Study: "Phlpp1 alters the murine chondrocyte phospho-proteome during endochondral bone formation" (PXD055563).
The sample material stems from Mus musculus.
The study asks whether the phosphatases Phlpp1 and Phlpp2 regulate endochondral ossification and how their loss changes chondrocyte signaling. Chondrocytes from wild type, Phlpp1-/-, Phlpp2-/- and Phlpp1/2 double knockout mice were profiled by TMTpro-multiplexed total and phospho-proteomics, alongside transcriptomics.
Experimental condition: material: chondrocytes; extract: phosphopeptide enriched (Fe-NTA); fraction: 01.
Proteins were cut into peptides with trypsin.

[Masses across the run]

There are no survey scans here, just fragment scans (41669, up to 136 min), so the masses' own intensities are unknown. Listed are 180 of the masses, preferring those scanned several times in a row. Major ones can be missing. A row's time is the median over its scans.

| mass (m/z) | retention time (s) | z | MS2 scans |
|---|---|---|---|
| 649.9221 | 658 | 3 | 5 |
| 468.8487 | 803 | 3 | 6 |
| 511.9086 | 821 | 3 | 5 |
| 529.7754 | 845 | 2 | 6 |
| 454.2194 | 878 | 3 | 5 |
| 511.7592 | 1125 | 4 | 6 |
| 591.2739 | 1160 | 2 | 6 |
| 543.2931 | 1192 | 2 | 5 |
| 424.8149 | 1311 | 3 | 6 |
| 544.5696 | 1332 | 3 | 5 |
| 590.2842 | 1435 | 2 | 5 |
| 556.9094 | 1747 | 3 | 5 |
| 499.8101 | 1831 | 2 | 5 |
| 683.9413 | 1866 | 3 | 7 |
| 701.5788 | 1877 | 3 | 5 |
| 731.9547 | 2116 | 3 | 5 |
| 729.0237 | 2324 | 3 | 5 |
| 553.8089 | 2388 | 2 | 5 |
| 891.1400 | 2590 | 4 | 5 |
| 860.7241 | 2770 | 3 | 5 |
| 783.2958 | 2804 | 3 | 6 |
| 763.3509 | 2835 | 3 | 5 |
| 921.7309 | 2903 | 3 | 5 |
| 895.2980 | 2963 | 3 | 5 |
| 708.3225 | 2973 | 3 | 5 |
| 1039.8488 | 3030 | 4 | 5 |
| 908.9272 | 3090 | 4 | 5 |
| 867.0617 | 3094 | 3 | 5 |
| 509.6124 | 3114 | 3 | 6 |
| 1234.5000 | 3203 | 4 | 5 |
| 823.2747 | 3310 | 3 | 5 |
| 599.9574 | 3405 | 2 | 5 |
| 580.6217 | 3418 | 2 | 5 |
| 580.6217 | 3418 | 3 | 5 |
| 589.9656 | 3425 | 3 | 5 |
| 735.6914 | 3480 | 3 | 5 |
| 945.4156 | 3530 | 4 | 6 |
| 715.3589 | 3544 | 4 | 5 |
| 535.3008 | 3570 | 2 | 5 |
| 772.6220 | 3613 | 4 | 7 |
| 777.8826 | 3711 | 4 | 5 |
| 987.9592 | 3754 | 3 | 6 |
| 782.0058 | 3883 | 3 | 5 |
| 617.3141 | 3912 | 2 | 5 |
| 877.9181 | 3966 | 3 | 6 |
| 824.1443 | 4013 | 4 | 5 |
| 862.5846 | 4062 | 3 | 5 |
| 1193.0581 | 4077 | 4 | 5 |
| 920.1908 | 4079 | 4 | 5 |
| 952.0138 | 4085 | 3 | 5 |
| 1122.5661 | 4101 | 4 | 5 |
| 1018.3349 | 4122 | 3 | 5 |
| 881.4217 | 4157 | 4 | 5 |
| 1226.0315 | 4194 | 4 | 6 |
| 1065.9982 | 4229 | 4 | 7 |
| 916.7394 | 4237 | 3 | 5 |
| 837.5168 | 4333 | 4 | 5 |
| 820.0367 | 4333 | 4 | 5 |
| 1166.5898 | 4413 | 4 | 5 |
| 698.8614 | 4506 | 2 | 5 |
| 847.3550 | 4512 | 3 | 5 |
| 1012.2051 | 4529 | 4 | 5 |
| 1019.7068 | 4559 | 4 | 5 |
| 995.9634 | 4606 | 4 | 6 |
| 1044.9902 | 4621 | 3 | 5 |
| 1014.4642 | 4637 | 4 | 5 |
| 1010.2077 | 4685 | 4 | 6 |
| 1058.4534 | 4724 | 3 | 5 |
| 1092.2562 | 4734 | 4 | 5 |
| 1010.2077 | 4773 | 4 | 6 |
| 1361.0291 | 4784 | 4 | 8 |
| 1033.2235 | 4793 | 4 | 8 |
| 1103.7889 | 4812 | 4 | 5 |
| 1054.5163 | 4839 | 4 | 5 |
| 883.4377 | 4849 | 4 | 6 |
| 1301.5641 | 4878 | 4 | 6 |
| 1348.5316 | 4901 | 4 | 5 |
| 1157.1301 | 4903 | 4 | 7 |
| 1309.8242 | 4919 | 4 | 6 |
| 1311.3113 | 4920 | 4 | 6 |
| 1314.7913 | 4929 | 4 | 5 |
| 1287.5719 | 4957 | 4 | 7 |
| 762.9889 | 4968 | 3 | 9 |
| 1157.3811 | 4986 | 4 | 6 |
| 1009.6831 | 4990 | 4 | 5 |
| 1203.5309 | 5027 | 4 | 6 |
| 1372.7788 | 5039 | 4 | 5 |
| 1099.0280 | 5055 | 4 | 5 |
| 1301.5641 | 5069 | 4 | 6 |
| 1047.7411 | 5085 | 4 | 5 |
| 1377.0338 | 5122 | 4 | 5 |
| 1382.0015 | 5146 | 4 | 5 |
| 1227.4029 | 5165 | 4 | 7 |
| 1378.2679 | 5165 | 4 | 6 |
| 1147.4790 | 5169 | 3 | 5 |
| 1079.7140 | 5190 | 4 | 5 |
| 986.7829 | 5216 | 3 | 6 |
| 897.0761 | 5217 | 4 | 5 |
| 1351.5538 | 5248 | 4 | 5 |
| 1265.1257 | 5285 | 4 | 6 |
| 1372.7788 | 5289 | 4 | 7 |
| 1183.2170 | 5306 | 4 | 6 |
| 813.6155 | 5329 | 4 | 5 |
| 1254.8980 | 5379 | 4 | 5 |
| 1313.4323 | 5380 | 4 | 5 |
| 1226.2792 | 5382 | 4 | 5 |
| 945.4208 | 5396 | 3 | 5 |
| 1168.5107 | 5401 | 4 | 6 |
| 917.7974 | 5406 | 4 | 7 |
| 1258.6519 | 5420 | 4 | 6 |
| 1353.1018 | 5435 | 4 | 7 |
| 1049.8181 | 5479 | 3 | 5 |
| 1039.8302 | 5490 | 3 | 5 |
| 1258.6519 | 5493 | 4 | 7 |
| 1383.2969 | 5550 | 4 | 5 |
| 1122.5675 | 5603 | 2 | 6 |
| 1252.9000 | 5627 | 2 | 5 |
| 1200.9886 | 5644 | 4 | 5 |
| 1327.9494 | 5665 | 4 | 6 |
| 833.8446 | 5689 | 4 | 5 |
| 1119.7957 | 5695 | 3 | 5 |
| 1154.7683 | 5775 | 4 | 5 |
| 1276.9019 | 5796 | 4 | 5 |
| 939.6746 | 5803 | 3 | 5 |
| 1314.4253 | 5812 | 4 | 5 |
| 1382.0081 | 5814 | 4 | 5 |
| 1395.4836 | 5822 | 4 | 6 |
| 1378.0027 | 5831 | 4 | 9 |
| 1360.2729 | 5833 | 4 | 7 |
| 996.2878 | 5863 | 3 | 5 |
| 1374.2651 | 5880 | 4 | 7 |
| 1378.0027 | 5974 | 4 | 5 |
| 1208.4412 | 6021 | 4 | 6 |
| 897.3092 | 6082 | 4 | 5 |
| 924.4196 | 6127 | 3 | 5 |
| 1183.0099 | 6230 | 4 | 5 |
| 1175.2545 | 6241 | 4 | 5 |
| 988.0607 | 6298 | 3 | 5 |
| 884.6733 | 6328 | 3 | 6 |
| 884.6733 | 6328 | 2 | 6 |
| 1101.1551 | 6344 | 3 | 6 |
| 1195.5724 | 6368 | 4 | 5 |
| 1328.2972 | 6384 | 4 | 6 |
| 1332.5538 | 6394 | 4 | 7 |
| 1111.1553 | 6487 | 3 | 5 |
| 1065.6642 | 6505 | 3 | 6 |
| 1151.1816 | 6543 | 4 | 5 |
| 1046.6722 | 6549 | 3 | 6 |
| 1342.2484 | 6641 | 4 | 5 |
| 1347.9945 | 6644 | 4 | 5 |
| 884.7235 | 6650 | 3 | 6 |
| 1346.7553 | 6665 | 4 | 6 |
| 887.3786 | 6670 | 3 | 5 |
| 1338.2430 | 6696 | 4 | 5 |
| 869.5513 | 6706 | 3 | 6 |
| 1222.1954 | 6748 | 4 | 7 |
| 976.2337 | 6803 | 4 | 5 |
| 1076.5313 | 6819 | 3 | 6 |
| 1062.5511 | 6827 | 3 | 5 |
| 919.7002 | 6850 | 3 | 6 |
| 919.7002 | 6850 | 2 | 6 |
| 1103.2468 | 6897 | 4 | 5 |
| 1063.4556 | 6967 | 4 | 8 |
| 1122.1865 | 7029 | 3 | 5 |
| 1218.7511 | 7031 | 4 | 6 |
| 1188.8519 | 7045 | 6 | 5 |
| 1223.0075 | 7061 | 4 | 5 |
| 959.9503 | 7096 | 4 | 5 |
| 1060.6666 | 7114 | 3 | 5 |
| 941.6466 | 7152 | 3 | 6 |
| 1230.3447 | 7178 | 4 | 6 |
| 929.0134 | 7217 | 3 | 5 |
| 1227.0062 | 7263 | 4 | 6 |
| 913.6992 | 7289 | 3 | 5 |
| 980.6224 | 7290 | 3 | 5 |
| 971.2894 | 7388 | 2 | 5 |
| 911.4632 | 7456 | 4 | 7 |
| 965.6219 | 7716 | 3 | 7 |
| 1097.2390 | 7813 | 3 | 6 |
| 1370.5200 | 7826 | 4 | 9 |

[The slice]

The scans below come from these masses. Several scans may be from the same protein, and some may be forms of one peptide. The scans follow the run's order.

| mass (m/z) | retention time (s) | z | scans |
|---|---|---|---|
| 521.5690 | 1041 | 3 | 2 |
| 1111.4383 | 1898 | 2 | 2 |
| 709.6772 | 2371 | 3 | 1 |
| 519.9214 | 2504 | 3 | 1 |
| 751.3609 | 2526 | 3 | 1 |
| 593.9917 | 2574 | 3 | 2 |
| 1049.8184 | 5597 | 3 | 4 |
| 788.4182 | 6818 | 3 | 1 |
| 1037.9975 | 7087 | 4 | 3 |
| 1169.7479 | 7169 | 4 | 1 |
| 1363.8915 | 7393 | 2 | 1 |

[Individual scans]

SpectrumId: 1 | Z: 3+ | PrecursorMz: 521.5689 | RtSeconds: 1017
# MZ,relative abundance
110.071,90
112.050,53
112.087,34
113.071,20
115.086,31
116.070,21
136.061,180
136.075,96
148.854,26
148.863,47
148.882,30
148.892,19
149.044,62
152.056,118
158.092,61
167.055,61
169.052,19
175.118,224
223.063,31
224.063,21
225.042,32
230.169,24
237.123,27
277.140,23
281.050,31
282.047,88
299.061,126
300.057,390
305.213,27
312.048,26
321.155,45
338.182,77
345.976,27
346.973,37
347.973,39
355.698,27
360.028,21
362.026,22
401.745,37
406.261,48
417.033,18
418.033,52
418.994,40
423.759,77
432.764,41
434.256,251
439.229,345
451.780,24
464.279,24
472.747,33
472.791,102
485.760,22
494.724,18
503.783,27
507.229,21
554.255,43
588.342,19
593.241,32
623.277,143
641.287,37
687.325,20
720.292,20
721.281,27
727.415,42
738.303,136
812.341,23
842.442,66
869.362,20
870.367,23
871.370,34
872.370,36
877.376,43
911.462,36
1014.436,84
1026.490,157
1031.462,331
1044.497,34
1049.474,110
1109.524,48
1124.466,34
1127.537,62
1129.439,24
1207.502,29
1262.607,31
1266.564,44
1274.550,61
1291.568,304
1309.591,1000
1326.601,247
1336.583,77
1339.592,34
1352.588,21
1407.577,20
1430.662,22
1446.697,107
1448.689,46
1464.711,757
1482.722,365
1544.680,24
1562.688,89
Putative peptide: [TMTpro]-EHRDS[Phospho]DTYR (99%)
From: Dual specificity protein kinase CLK3 (Clk3, O35492)
Annotation: y3 = 439.229 | y8-H3PO4 = 1031.462 | b1 = 434.256 | y1 = 175.118 | b6-H3PO4 = 1026.490 | y5-H3PO4 = 623.277 | y6-H3PO4 = 738.303 | immonium Y = 136.075 | immonium H = 110.071 | parent = 1562.688 | y2 = 338.182 | b4 = 842.442 | b7-H3PO4 = 1127.537 | y1-NH3 = 158.092 | a1 = 406.261 | y2-NH3 = 321.155 | y4 = 554.255 | b3 = 727.415 | b5-H3PO4 = 911.462 | b6 = 1124.466 | immonium R-NH3 = 112.087 | b7-H2O = 1207.502 | whole tag = 305.213 | b3-NH3++ = 355.698 | y8 = 1129.439

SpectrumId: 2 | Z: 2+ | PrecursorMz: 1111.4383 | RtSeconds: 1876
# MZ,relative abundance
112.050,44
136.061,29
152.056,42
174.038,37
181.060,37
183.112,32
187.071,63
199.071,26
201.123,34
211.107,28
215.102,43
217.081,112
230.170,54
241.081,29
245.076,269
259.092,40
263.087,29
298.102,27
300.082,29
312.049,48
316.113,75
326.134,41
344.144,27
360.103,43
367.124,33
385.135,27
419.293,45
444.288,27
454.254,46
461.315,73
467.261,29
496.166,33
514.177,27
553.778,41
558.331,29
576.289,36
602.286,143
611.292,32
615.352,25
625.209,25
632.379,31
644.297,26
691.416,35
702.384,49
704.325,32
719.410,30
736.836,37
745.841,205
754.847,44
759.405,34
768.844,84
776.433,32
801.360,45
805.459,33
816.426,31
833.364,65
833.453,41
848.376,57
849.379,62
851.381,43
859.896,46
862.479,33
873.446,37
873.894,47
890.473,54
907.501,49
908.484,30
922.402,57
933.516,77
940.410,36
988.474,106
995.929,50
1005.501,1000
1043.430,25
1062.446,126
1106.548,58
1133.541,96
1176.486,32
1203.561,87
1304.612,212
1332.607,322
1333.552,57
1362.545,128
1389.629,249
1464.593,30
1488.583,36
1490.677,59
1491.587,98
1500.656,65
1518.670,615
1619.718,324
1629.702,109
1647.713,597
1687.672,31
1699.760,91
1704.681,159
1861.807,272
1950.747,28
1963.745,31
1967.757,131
Putative peptide: [TMTpro]-RGGGSGGGDES[Phospho]EGEEVDED (99%)
From: Transcriptional regulator protein Pur-beta (Purb, O35295)
Annotation: b9 = 1005.501 | b14-H3PO4 = 1518.670 | b15-H3PO4 = 1647.713 | b12-H3PO4 = 1332.607 | b17-H3PO4 = 1861.807 | y2-H2O = 245.076 | b13-H3PO4 = 1389.629 | b11-H3PO4++ = 602.286 | parent-H3PO4++ = 1062.446 | b9-NH3 = 988.474 | b11-H3PO4 = 1203.561 | internal-EGE = 316.113 | b1 = 461.315 | internal-EG = 187.071 | b8 = 890.473 | b18-H3PO4++ = 995.929 | b5-NH3 = 702.384 | b16-H3PO4++ = 873.894 | internal-VD = 215.102 | y3-H2O = 360.103 | b7 = 833.453 | internal-EVD-H2O = 326.134 | internal-EE = 259.092 | b8-NH3 = 873.446 | a5 = 691.416 | b6-NH3 = 759.405 | a8 = 862.479 | a7 = 805.459 | b6 = 776.433 | b7-NH3 = 816.426 | b4 = 632.379 | b5 = 719.410 | b3-NH3 = 558.331 | internal-EE-H2O = 241.081 | y2 = 263.087 | internal-EVD = 344.144 | internal-EGE-H2O = 298.102 | b4-NH3 = 615.352

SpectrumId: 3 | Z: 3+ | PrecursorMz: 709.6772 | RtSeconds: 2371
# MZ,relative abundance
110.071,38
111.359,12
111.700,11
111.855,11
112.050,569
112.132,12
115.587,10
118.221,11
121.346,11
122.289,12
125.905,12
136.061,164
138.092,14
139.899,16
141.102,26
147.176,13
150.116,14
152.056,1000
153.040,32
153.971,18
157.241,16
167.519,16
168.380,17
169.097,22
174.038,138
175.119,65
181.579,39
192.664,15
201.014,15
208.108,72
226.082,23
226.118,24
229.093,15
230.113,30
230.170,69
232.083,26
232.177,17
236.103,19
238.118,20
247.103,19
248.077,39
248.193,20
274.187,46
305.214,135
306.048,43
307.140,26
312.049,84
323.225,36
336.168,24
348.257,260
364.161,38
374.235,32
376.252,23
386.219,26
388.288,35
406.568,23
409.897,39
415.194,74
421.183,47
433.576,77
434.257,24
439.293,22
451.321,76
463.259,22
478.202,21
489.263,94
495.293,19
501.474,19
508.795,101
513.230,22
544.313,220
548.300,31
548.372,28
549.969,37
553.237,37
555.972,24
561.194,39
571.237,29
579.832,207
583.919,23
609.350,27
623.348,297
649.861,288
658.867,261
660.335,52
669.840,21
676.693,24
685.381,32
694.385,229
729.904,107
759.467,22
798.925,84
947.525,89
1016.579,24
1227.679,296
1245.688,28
Putative peptide: [TMTpro]-RPAASSAAAASAAASS[Phospho]PAGGGG (70%); alternatively [TMTpro]-RPAASSAAAASAAAS[Phospho]SPAGGGG (15%)
From: Transcription intermediary factor 1-beta (Trim28, Q62318)
Annotation for the leading candidate: b11++ = 623.348 | b11-H2O = 1227.679 | b12-H2O++ = 649.861 | b12++ = 658.867 | b13++ = 694.385 | b9++ = 544.313 | b10++ = 579.832 | whole tag = 305.214 | b14++ = 729.904 | b8++ = 508.795 | y6 = 415.194 | b13-H2O++ = 685.381 | internal-AAS = 230.113 | b11 = 1245.688 | internal-PAG = 226.118 | b8 = 1016.579 | y4 = 247.103 | y4-H2O = 229.093

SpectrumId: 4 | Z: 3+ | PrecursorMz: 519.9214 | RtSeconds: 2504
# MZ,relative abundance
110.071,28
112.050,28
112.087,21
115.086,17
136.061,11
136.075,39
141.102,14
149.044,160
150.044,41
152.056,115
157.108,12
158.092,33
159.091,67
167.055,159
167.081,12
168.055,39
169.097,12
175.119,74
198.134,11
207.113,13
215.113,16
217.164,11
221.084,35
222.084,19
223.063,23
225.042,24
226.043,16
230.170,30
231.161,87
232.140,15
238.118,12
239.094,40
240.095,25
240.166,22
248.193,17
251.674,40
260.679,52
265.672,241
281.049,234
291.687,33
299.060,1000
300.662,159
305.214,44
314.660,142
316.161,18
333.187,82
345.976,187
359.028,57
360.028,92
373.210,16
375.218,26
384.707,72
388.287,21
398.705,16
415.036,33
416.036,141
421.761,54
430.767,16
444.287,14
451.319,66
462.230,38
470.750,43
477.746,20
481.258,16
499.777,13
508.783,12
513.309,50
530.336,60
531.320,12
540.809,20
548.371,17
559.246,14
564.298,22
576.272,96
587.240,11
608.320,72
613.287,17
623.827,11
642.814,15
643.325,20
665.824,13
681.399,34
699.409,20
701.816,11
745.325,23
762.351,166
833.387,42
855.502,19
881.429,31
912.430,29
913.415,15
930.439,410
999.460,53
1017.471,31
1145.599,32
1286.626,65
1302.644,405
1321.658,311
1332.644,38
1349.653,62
Putative peptide: [TMTpro]-RS[Phospho]PAWNETGR (99%)
From: Trinucleotide repeat-containing gene 6B protein (Tnrc6b, Q8BKI2)
Annotation: y8 = 930.439 | b2-H3PO4++ = 265.672 | y6 = 762.351 | b2++ = 314.660 | y5 = 576.272 | b1++ = 231.161 | y3 = 333.187 | y1 = 175.119 | immonium W = 159.091 | b2-H3PO4 = 530.336 | y9-H3PO4 = 999.460 | whole tag = 305.214 | y7 = 833.387 | y4 = 462.230 | y1-NH3 = 158.092 | y8-H2O = 912.430 | y6-NH3 = 745.325 | b7-H3PO4++ = 564.298 | immonium R-NH3 = 112.087 | y3-NH3 = 316.161 | b7++ = 613.287 | b4++ = 398.705 | y2-NH3 = 215.113 | y2 = 232.140 | y8-NH3 = 913.415 | y5-NH3 = 559.246 | b6-H3PO4++ = 499.777 | y1-H2O = 157.108

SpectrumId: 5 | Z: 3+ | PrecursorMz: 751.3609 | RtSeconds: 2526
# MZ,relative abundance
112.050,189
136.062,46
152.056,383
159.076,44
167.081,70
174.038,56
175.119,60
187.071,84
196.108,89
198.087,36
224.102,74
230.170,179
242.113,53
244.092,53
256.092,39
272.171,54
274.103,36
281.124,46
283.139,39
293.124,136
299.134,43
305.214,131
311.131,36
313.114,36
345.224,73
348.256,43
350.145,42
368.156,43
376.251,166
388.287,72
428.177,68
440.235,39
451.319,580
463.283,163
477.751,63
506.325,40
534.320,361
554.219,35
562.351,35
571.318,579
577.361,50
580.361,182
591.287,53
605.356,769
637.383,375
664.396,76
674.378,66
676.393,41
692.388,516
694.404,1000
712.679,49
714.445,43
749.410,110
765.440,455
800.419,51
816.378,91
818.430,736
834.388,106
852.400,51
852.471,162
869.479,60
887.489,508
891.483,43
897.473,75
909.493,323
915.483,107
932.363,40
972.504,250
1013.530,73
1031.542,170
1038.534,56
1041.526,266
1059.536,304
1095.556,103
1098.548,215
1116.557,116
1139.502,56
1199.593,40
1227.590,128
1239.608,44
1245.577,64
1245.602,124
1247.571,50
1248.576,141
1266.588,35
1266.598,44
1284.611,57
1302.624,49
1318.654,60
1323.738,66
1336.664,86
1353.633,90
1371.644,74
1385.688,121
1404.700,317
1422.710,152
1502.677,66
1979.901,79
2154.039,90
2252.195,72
Putative peptide: [TMTpro]-ASAASGS[Phospho]PGSGEGSAGGEK[TMTpro] (99%)
From: Transcription intermediary factor 1-beta (Trim28, Q62318)
Annotation: y4 = 694.404 | b4 = 605.356 | b7-H3PO4 = 818.430 | y1 = 451.319 | b5 = 692.388 | y5 = 765.440 | y3 = 637.383 | b3 = 534.320 | y7 = 909.493 | b10-H3PO4 = 1059.536 | b9-H3PO4 = 972.504 | y2 = 580.361 | b1 = 376.251 | b2 = 463.283 | y6 = 852.471 | whole tag = 305.214 | b12-H3PO4 = 1245.602 | b11-H3PO4 = 1116.557 | b6 = 749.410 | b8-H3PO4 = 915.483 | y9 = 1095.556 | y12 = 1336.664 | internal-GE = 187.071 | a5 = 664.396 | internal-PGS-H2O = 224.102 | internal-PGSGE = 428.177 | b5-H2O = 674.378 | y12-H2O = 1318.654 | y8 = 1038.534 | b10-H2O = 1139.502 | internal-GEG = 244.092 | internal-PGS = 242.113 | a4 = 577.361 | b13-H3PO4 = 1302.624 | y11 = 1239.608 | internal-SA = 159.076 | a1 = 348.256 | y7-H2O = 891.483 | internal-PGSG = 299.134 | y4-H2O = 676.393 | a3 = 506.325 | internal-SGE-H2O = 256.092 | internal-SGE = 274.103 | y2-H2O = 562.351

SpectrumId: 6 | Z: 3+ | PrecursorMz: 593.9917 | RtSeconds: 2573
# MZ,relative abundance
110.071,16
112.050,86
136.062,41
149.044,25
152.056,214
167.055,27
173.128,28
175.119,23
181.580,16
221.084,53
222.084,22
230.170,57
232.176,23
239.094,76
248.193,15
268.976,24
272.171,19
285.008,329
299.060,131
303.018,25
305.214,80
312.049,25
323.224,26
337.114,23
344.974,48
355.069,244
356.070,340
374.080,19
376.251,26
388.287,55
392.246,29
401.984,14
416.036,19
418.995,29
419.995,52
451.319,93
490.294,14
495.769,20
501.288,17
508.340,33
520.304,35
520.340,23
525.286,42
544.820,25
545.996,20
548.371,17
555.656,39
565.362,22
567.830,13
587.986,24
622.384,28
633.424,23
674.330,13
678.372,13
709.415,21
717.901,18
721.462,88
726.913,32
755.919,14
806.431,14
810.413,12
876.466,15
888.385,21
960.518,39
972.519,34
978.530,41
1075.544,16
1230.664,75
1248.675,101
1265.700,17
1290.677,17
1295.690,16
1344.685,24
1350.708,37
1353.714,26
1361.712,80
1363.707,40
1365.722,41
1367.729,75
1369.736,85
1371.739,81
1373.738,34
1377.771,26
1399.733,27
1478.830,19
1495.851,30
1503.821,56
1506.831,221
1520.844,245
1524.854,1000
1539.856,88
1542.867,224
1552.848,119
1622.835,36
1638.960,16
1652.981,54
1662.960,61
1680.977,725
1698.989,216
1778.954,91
Putative peptide: [TMTpro]-ANSTQSRLS[Phospho]K[TMTpro] (90%)
From: WD repeat-containing protein 20 (Wdr20, Q3UWE6)
Annotation: y1 = 451.319 | whole tag = 305.214 | b7++ = 525.286 | b1 = 376.251 | parent-H2O+++ = 587.986 | y2-H3PO4 = 520.340 | y3-H3PO4 = 633.424 | y8 = 1290.677 | b2 = 490.294 | b5 = 806.431 | b4 = 678.372

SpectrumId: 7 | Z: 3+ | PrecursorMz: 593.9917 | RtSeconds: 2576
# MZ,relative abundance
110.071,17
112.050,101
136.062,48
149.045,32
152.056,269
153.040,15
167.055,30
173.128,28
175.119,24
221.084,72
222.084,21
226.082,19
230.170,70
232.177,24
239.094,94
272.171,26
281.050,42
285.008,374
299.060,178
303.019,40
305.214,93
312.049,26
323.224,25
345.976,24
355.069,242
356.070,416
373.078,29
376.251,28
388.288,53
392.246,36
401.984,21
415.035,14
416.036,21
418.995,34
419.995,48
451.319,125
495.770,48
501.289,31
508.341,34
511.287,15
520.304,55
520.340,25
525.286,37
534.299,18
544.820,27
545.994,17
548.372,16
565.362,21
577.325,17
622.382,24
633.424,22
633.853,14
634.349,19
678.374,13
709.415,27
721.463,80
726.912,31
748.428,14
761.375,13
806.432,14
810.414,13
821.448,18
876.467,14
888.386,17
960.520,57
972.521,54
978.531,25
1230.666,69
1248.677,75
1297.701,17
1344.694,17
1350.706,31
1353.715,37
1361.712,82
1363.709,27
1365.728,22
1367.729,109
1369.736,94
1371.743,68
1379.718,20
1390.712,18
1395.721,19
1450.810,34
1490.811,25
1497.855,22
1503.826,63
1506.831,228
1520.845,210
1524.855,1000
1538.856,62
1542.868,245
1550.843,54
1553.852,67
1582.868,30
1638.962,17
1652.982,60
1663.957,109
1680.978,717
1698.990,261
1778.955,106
The same precursor as scan 6 and at about the same time. Shared peaks include scan 6's b1, b4, b5, b7++ and y1.
Putative peptide: [TMTpro]-ANSTQSRLS[Phospho]K[TMTpro] (90%)
From: WD repeat-containing protein 20 (Wdr20, Q3UWE6)
Annotation: y1 = 451.319 | whole tag = 305.214 | b7++ = 525.286 | b1 = 376.251 | y2-H3PO4 = 520.340 | y3-H3PO4 = 633.424 | b3 = 577.325 | b5 = 806.432 | b4 = 678.374

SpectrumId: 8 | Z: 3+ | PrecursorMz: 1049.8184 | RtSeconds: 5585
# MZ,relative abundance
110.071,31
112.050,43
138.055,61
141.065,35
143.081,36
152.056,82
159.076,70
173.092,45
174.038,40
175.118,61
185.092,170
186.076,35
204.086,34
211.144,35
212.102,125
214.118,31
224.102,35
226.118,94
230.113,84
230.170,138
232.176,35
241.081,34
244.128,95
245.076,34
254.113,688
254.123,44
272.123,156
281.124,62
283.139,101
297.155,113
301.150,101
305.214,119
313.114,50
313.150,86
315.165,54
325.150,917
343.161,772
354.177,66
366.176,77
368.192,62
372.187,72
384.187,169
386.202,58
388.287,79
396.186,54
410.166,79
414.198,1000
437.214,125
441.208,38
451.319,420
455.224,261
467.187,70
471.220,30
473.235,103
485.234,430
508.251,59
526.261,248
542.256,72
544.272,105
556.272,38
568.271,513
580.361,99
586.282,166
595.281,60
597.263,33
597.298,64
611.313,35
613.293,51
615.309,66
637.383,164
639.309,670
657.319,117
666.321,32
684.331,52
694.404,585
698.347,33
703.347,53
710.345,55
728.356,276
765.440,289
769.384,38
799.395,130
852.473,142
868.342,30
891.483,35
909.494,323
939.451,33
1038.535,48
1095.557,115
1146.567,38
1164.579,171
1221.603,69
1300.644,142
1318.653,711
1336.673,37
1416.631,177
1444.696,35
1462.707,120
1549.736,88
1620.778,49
Relative to scan 5, this peptide measures about 895.37 Da heavier. Recurring here: that scan's y2, y3, y4, y5, y6, y7, y8 and y9.
Putative peptide: [Acetyl]-AASAAATAAASAATAASAASGSPGS[Phospho]GEGSAGGEK[TMTpro] (99%)
From: Transcription intermediary factor 1-beta (Trim28, Q62318)
Annotation: b5 = 414.198 | b4-H2O = 325.150 | b4 = 343.161 | y12-H3PO4 = 1318.653 | b3-H2O = 254.113 | b8-H2O = 639.309 | y4 = 694.404 | b7-H2O = 568.271 | b6 = 485.234 | y1 = 451.319 | y7 = 909.494 | y5 = 765.440 | b9 = 728.356 | y12 = 1416.631 | y10-H3PO4 = 1164.579 | b2 = 185.092 | b7 = 586.282 | y3 = 637.383 | b3 = 272.123 | y6 = 852.473 | b10 = 799.395 | internal-ASA-H2O = 212.102 | y14-H3PO4 = 1462.707 | whole tag = 305.214 | b8 = 657.319 | y9 = 1095.557 | internal-ASAA = 301.150 | y2 = 580.361 | a3 = 244.128 | y15-H3PO4 = 1549.736 | internal-ASA = 230.113 | internal-AS = 159.076 | y11-H3PO4 = 1221.603 | a5 = 386.202 | b9-H2O = 710.345 | a4 = 315.165 | b5-H2O = 396.186 | y13-H3PO4++ = 703.347 | y16-H3PO4 = 1620.778 | y8 = 1038.535 | internal-AT = 173.092 | internal-AA = 143.081 | internal-AS-H2O = 141.065 | y7-H2O = 891.483 | b12-H2O = 939.451 | internal-AAA = 214.118

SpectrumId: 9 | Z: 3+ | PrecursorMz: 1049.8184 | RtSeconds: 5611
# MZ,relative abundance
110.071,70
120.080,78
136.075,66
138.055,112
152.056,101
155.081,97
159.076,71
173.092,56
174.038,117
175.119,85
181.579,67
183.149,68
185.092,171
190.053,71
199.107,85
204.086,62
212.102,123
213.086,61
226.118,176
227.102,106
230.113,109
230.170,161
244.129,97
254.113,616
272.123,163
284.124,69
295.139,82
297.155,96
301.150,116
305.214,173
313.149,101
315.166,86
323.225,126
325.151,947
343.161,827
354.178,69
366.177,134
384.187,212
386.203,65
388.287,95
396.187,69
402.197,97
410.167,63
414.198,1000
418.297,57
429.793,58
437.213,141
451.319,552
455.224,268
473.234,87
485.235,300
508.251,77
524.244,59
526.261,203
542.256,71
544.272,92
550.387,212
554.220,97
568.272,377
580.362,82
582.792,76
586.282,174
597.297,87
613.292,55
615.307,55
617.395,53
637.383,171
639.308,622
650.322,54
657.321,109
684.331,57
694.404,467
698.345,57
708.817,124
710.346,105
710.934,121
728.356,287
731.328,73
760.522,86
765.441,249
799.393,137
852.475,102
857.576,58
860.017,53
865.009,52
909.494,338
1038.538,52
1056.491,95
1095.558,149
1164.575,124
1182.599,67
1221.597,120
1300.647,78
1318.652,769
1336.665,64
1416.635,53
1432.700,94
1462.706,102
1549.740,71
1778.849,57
The same precursor as scan 8 and at about the same time. Recurring here: that scan's y3, y4, y5, y6, y7, y8, y9 and y12.
Putative peptide: [Acetyl]-AASAAATAAASAATAASAASGSPGS[Phospho]GEGSAGGEK[TMTpro] (98%)
From: Transcription intermediary factor 1-beta (Trim28, Q62318)
Annotation: b5 = 414.198 | b4-H2O = 325.151 | b4 = 343.161 | y12-H3PO4 = 1318.652 | b8-H2O = 639.308 | b3-H2O = 254.113 | y1 = 451.319 | y4 = 694.404 | b7-H2O = 568.272 | y7 = 909.494 | b6 = 485.235 | b9 = 728.356 | y5 = 765.441 | b7 = 586.282 | whole tag = 305.214 | y3 = 637.383 | b2 = 185.092 | b3 = 272.123 | y9 = 1095.558 | b10 = 799.393 | y12++ = 708.817 | y10-H3PO4 = 1164.575 | internal-ASA-H2O = 212.102 | y11-H3PO4 = 1221.597 | internal-ASAA = 301.150 | internal-ASA = 230.113 | b8 = 657.321 | b9-H2O = 710.346 | y14-H3PO4 = 1462.706 | y6 = 852.475 | a3 = 244.129 | internal-PG = 155.081 | a4 = 315.166 | y2 = 580.362 | y10-H3PO4++ = 582.792 | y15-H3PO4 = 1549.740 | internal-AS = 159.076 | b5-H2O = 396.187 | a5 = 386.203 | y18-H3PO4 = 1778.849 | internal-AT = 173.092 | y12 = 1416.635 | y8 = 1038.538

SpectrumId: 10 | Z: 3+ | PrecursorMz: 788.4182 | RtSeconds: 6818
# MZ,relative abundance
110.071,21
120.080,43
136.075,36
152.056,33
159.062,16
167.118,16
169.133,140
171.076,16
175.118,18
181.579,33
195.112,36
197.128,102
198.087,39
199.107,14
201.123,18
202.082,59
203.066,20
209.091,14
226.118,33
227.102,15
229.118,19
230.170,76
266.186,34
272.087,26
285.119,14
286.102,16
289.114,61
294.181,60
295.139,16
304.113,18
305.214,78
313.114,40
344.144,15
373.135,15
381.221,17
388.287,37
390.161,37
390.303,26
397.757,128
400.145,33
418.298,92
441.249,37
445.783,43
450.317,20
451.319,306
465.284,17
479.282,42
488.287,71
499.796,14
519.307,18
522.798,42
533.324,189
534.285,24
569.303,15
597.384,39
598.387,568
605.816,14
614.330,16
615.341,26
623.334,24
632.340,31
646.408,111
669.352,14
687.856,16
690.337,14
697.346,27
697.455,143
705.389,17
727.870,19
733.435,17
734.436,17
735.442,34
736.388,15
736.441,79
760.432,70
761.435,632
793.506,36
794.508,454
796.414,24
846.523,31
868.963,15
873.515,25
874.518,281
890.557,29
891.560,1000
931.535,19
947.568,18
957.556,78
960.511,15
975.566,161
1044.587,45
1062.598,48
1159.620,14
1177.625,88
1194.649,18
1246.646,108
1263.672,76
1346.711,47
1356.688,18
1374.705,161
Putative peptide: [TMTpro]-LDLDLTSDS[Phospho]QPPVFK[TMTpro] (98%)
From: Transcription intermediary factor 1-beta (Trim28, Q62318)
Annotation: y5 = 891.560 | b4 = 761.435 | y2 = 598.387 | y4 = 794.508 | y1 = 451.319 | b5 = 874.518 | b2 = 533.324 | b6 = 975.566 | b10-H3PO4 = 1374.705 | y3 = 697.455 | internal-PV-CO = 169.133 | y4++ = 397.757 | b3 = 646.408 | b9-H3PO4 = 1246.646 | internal-PV = 197.128 | b1 = 418.298 | b8 = 1177.625 | b6-H2O = 957.556 | whole tag = 305.214 | internal-PPV = 294.181 | b7 = 1062.598 | b7-H2O = 1044.587 | immonium F = 120.080 | internal-PPVF = 441.249 | internal-PP = 195.112 | internal-QP = 226.118 | a5 = 846.523 | a1 = 390.303 | internal-SD = 203.066 | internal-DL = 229.118 | internal-DL-CO = 201.123 | internal-TSD = 304.113 | a6 = 947.568 | a4 = 733.435 | internal-TSD-H2O = 286.102 | internal-PP-CO = 167.118 | internal-DLD = 344.144 | b8-H2O = 1159.620

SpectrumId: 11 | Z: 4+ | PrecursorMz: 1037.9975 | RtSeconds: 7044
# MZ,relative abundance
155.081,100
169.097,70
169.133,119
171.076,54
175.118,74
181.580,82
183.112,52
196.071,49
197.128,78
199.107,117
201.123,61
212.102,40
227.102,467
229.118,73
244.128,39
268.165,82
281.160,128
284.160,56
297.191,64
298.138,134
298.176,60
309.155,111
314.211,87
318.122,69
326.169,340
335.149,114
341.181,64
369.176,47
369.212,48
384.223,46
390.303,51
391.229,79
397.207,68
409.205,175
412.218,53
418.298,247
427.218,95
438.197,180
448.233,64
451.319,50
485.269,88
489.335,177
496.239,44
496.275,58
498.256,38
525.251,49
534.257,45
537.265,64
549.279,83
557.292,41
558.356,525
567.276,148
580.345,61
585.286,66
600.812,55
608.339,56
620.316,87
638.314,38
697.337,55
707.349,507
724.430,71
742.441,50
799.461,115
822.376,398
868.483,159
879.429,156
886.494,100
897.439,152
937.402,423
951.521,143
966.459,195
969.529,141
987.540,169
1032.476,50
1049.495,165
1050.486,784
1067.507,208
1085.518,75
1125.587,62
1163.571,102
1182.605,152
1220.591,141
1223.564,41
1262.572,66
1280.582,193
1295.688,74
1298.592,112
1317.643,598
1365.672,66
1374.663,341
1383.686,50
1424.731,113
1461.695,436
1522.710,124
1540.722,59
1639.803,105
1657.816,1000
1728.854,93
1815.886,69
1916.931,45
Putative peptide: [TMTpro]-LAS[Phospho]PSGSTSS[Phospho]GLEVVAPEVTSAPVSGPGILDDSATIC[Carbamidomethyl]R (60%); alternatively [TMTpro]-LAS[Phospho]PSGSTS[Phospho]SGLEVVAPEVTSAPVSGPGILDDSATIC[Carbamidomethyl]R (30%)
From: Transcription intermediary factor 1-beta (Trim28, Q62318)
Annotation for the leading candidate: y16 = 1657.816 | y9 = 1050.486 | y12 = 1317.643 | b3-H3PO4 = 558.356 | y6 = 707.349 | internal-PE = 227.102 | y14 = 1461.695 | y8 = 937.402 | y7 = 822.376 | y13 = 1374.663 | internal-PEV = 326.169 | b1 = 418.298 | b8-H2O = 1067.507 | b7-H2O = 966.459 | b2 = 489.335 | b8-H3PO4 = 987.540 | b6-H2O = 879.429 | b6 = 897.439 | y11 = 1220.591 | internal-APE = 298.138 | internal-PV-CO = 169.133 | internal-PE-CO = 199.107 | b6-H3PO4 = 799.461 | y2 = 335.149 | b11-H3PO4 = 1298.592 | y10 = 1163.571 | b7-H3PO4 = 886.494 | internal-GP = 155.081 | internal-PEVT = 427.218 | y17 = 1728.854 | y5 = 620.316 | y4 = 549.279 | internal-VAP = 268.165 | internal-PV = 197.128 | b8 = 1085.518 | y1 = 175.118 | internal-EV = 229.118 | internal-AP = 169.097 | y18 = 1815.886 | y2-NH3 = 318.122 | internal-VAPE = 397.207 | internal-PEVTSA = 585.286 | internal-PVSG = 341.181 | y3 = 448.233 | internal-VT = 201.123 | b13-H3PO4 = 1540.722 | internal-PGILD = 496.275 | internal-PVS = 284.160 | internal-VT-H2O = 183.112 | a1 = 390.303 | b5-H3PO4 = 742.441 | y9-H2O = 1032.476 | y19 = 1916.931 | internal-GPG = 212.102 | internal-VSG = 244.128

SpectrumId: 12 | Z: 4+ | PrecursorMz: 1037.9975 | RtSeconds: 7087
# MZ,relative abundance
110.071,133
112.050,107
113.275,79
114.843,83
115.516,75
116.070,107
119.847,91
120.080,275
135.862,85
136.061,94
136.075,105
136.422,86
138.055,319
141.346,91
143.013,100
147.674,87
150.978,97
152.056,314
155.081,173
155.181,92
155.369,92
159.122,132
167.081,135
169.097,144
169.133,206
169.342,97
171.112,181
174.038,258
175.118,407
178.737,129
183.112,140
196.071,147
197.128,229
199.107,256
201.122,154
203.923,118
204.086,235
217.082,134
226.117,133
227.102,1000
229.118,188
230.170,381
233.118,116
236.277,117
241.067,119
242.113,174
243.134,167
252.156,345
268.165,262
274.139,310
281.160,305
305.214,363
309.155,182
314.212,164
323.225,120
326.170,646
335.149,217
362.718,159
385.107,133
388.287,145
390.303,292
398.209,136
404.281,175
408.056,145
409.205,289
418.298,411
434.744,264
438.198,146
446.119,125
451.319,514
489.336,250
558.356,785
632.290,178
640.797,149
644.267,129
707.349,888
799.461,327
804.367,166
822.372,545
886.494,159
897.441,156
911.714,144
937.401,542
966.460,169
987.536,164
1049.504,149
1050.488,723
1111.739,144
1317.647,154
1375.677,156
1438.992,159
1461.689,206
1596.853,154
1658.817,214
Putative peptide: [TMTpro]-LAS[Phospho]PSGSTSS[Phospho]GLEVVAPEVTSAPVSGPGILDDSATIC[Carbamidomethyl]R (35%); alternatively [TMTpro]-LAS[Phospho]PSGSTS[Phospho]SGLEVVAPEVTSAPVSGPGILDDSATIC[Carbamidomethyl]R (25%); alternatively [TMTpro]-LAS[Phospho]PSGSTSSGLEVVAPEVTS[Phospho]APVSGPGILDDSATIC[Carbamidomethyl]R (10%); alternatively [TMTpro]-LAS[Phospho]PSGSTSSGLEVVAPEVT[Phospho]SAPVSGPGILDDSATIC[Carbamidomethyl]R (5%)
From: Transcription intermediary factor 1-beta (Trim28, Q62318)
Annotation for the leading candidate: y6 = 707.349 | b3-H3PO4 = 558.356 | y9 = 1050.488 | internal-PEV = 326.170 | y7 = 822.372 | y8 = 937.401 | b1 = 418.298 | y1 = 175.118 | whole tag = 305.214 | b6-H3PO4 = 799.461 | a1 = 390.303 | internal-VAP = 268.165 | b2 = 489.336 | y2 = 335.149 | y14 = 1461.689 | internal-PSG = 242.113 | b7-H2O = 966.460 | y7-H2O = 804.367 | b8-H3PO4 = 987.536 | b7-H3PO4 = 886.494 | b6 = 897.441 | y12 = 1317.647

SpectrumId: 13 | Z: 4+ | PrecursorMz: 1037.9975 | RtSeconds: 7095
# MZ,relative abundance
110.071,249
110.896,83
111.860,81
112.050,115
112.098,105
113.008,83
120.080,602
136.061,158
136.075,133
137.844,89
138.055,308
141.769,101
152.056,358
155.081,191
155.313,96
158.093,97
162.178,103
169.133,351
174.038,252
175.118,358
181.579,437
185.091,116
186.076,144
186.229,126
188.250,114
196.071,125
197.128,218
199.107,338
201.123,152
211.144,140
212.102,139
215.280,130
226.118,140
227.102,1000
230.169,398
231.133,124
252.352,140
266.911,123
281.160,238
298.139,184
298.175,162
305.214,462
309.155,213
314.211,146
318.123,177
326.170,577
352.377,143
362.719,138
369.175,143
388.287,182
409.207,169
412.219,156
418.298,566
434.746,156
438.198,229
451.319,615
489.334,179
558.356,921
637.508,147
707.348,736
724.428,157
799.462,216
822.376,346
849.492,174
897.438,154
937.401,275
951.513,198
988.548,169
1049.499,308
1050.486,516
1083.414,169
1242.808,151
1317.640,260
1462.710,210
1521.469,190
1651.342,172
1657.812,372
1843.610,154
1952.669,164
Putative peptide: [TMTpro]-LAS[Phospho]PSGS[Phospho]TSSGLEVVAPEVTSAPVSGPGILDDSATIC[Carbamidomethyl]R (25%); alternatively [TMTpro]-LAS[Phospho]PSGSTSS[Phospho]GLEVVAPEVTSAPVSGPGILDDSATIC[Carbamidomethyl]R (20%); alternatively [TMTpro]-LAS[Phospho]PSGSTS[Phospho]SGLEVVAPEVTSAPVSGPGILDDSATIC[Carbamidomethyl]R (15%); alternatively [TMTpro]-LAS[Phospho]PSGST[Phospho]SSGLEVVAPEVTSAPVSGPGILDDSATIC[Carbamidomethyl]R (10%)
From: Transcription intermediary factor 1-beta (Trim28, Q62318), if the peptide is right
Annotation for the leading candidate: b3-H3PO4 = 558.356 | y6 = 707.348 | internal-PEV = 326.170 | b1 = 418.298 | y9 = 1050.486 | whole tag = 305.214 | y16 = 1657.812 | y1 = 175.118 | y7 = 822.376 | y8 = 937.401 | y12 = 1317.640 | b6-H3PO4 = 799.462 | internal-APE = 298.139 | b2 = 489.334 | y2-NH3 = 318.123 | b6 = 897.438 | internal-GPG = 212.102 | y1-NH3 = 158.093

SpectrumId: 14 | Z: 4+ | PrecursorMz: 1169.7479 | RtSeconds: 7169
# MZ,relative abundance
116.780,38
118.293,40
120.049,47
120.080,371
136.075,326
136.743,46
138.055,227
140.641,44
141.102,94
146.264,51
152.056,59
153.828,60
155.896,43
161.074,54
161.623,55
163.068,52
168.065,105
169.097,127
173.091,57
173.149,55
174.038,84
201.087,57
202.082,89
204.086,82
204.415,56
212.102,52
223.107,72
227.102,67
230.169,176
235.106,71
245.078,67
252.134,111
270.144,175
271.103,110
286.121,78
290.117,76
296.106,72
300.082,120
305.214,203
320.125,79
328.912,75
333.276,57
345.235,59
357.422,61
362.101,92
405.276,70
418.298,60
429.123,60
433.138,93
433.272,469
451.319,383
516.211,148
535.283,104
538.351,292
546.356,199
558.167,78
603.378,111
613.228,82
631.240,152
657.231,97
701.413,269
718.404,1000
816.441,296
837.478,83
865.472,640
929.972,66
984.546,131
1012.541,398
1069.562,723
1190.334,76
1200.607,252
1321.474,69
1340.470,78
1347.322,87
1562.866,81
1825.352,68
Putative peptide: [TMTpro]-QLGDFFGMS[Phospho]NSYAEC[Carbamidomethyl]YPATMDDMAVDSDEEVDYSK[TMTpro] (25%); alternatively [TMTpro]-QLGDFFGMSNS[Phospho]YAEC[Carbamidomethyl]YPATMDDMAVDSDEEVDYSK[TMTpro] (25%); alternatively [TMTpro]-QLGDFFGMSNSYAEC[Carbamidomethyl]YPATMDDMAVDS[Phospho]DEEVDYSK[TMTpro] (15%); alternatively [TMTpro]-QLGDFFGMSNSY[Phospho]AEC[Carbamidomethyl]YPATMDDMAVDSDEEVDYSK[TMTpro] (10%)
From: Protein Red (Ik, Q9Z1M8), if the peptide is right
Annotation for the leading candidate: b4 = 718.404 | b7 = 1069.562 | b5 = 865.472 | b1 = 433.272 | b6 = 1012.541 | y1 = 451.319 | immonium F = 120.080 | immonium Y = 136.075 | y4 = 816.441 | y2 = 538.351 | y3 = 701.413 | b8 = 1200.607 | whole tag = 305.214 | b2 = 546.356 | internal-PAT = 270.144 | internal-PATMDD = 631.240 | internal-PATMD = 516.211 | a6 = 984.546 | internal-PA = 169.097 | b3 = 603.378 | internal-PAT-H2O = 252.134 | internal-PA-CO = 141.102 | internal-DDMA = 433.138 | internal-MDD = 362.101 | internal-NS = 202.082 | a5 = 837.478 | internal-GDF = 320.125 | internal-YA = 235.106 | a1 = 405.276 | internal-DE = 245.078 | internal-AE = 201.087 | internal-AT = 173.091

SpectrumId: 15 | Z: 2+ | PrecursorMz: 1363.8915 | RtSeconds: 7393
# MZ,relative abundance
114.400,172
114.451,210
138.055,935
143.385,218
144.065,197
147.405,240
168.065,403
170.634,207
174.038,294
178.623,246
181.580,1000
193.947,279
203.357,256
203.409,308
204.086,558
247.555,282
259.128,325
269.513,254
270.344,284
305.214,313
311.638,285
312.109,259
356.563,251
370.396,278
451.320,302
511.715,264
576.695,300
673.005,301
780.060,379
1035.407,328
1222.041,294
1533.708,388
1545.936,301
Putative peptide: unidentified

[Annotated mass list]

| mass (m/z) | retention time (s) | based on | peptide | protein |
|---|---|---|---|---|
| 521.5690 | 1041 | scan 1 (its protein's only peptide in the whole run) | [TMTpro]-EHRDS[Phospho]DTYR | Clk3 (rests on one peptide) |
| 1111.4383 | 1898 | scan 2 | [TMTpro]-RGGGSGGGDES[Phospho]EGEEVDED | Purb |
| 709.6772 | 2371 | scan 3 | [TMTpro]-RPAASSAAAASAAASS[Phospho]PAGGGG (site uncertain) | Trim28 |
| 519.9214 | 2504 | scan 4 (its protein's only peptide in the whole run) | [TMTpro]-RS[Phospho]PAWNETGR | Tnrc6b (rests on one peptide) |
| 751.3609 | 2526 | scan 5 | [TMTpro]-ASAASGS[Phospho]PGSGEGSAGGEK[TMTpro] | Trim28 |
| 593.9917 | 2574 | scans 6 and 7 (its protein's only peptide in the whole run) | [TMTpro]-ANSTQSRLS[Phospho]K[TMTpro] | Wdr20 (rests on one peptide) |
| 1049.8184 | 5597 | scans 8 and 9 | [Acetyl]-AASAAATAAASAATAASAASGSPGS[Phospho]GEGSAGGEK[TMTpro] | Trim28 |
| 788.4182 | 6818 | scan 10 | [TMTpro]-LDLDLTSDS[Phospho]QPPVFK[TMTpro] | Trim28 |
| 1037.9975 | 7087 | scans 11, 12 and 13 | [TMTpro]-LAS[Phospho]PSGSTSS[Phospho]GLEVVAPEVTSAPVSGPGILDDSATIC[Carbamidomethyl]R (site uncertain) | Trim28 |
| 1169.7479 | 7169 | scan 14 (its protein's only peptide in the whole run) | [TMTpro]-QLGDFFGMS[Phospho]NSYAEC[Carbamidomethyl]YPATMDDMAVDSDEEVDYSK[TMTpro] (only a guess) | Ik, if the peptide is right (rests on one peptide) |
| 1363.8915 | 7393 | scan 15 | unknown | - |

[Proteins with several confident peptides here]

- Scans 3, 5, 8, 9, 10, 11 and 12: 5 peptides of Transcription intermediary factor 1-beta (Trim28, Q62318). These scans cover residues 2-57, 493-507 and 592-629 of its 834 residues. Scan 13 may belong here too.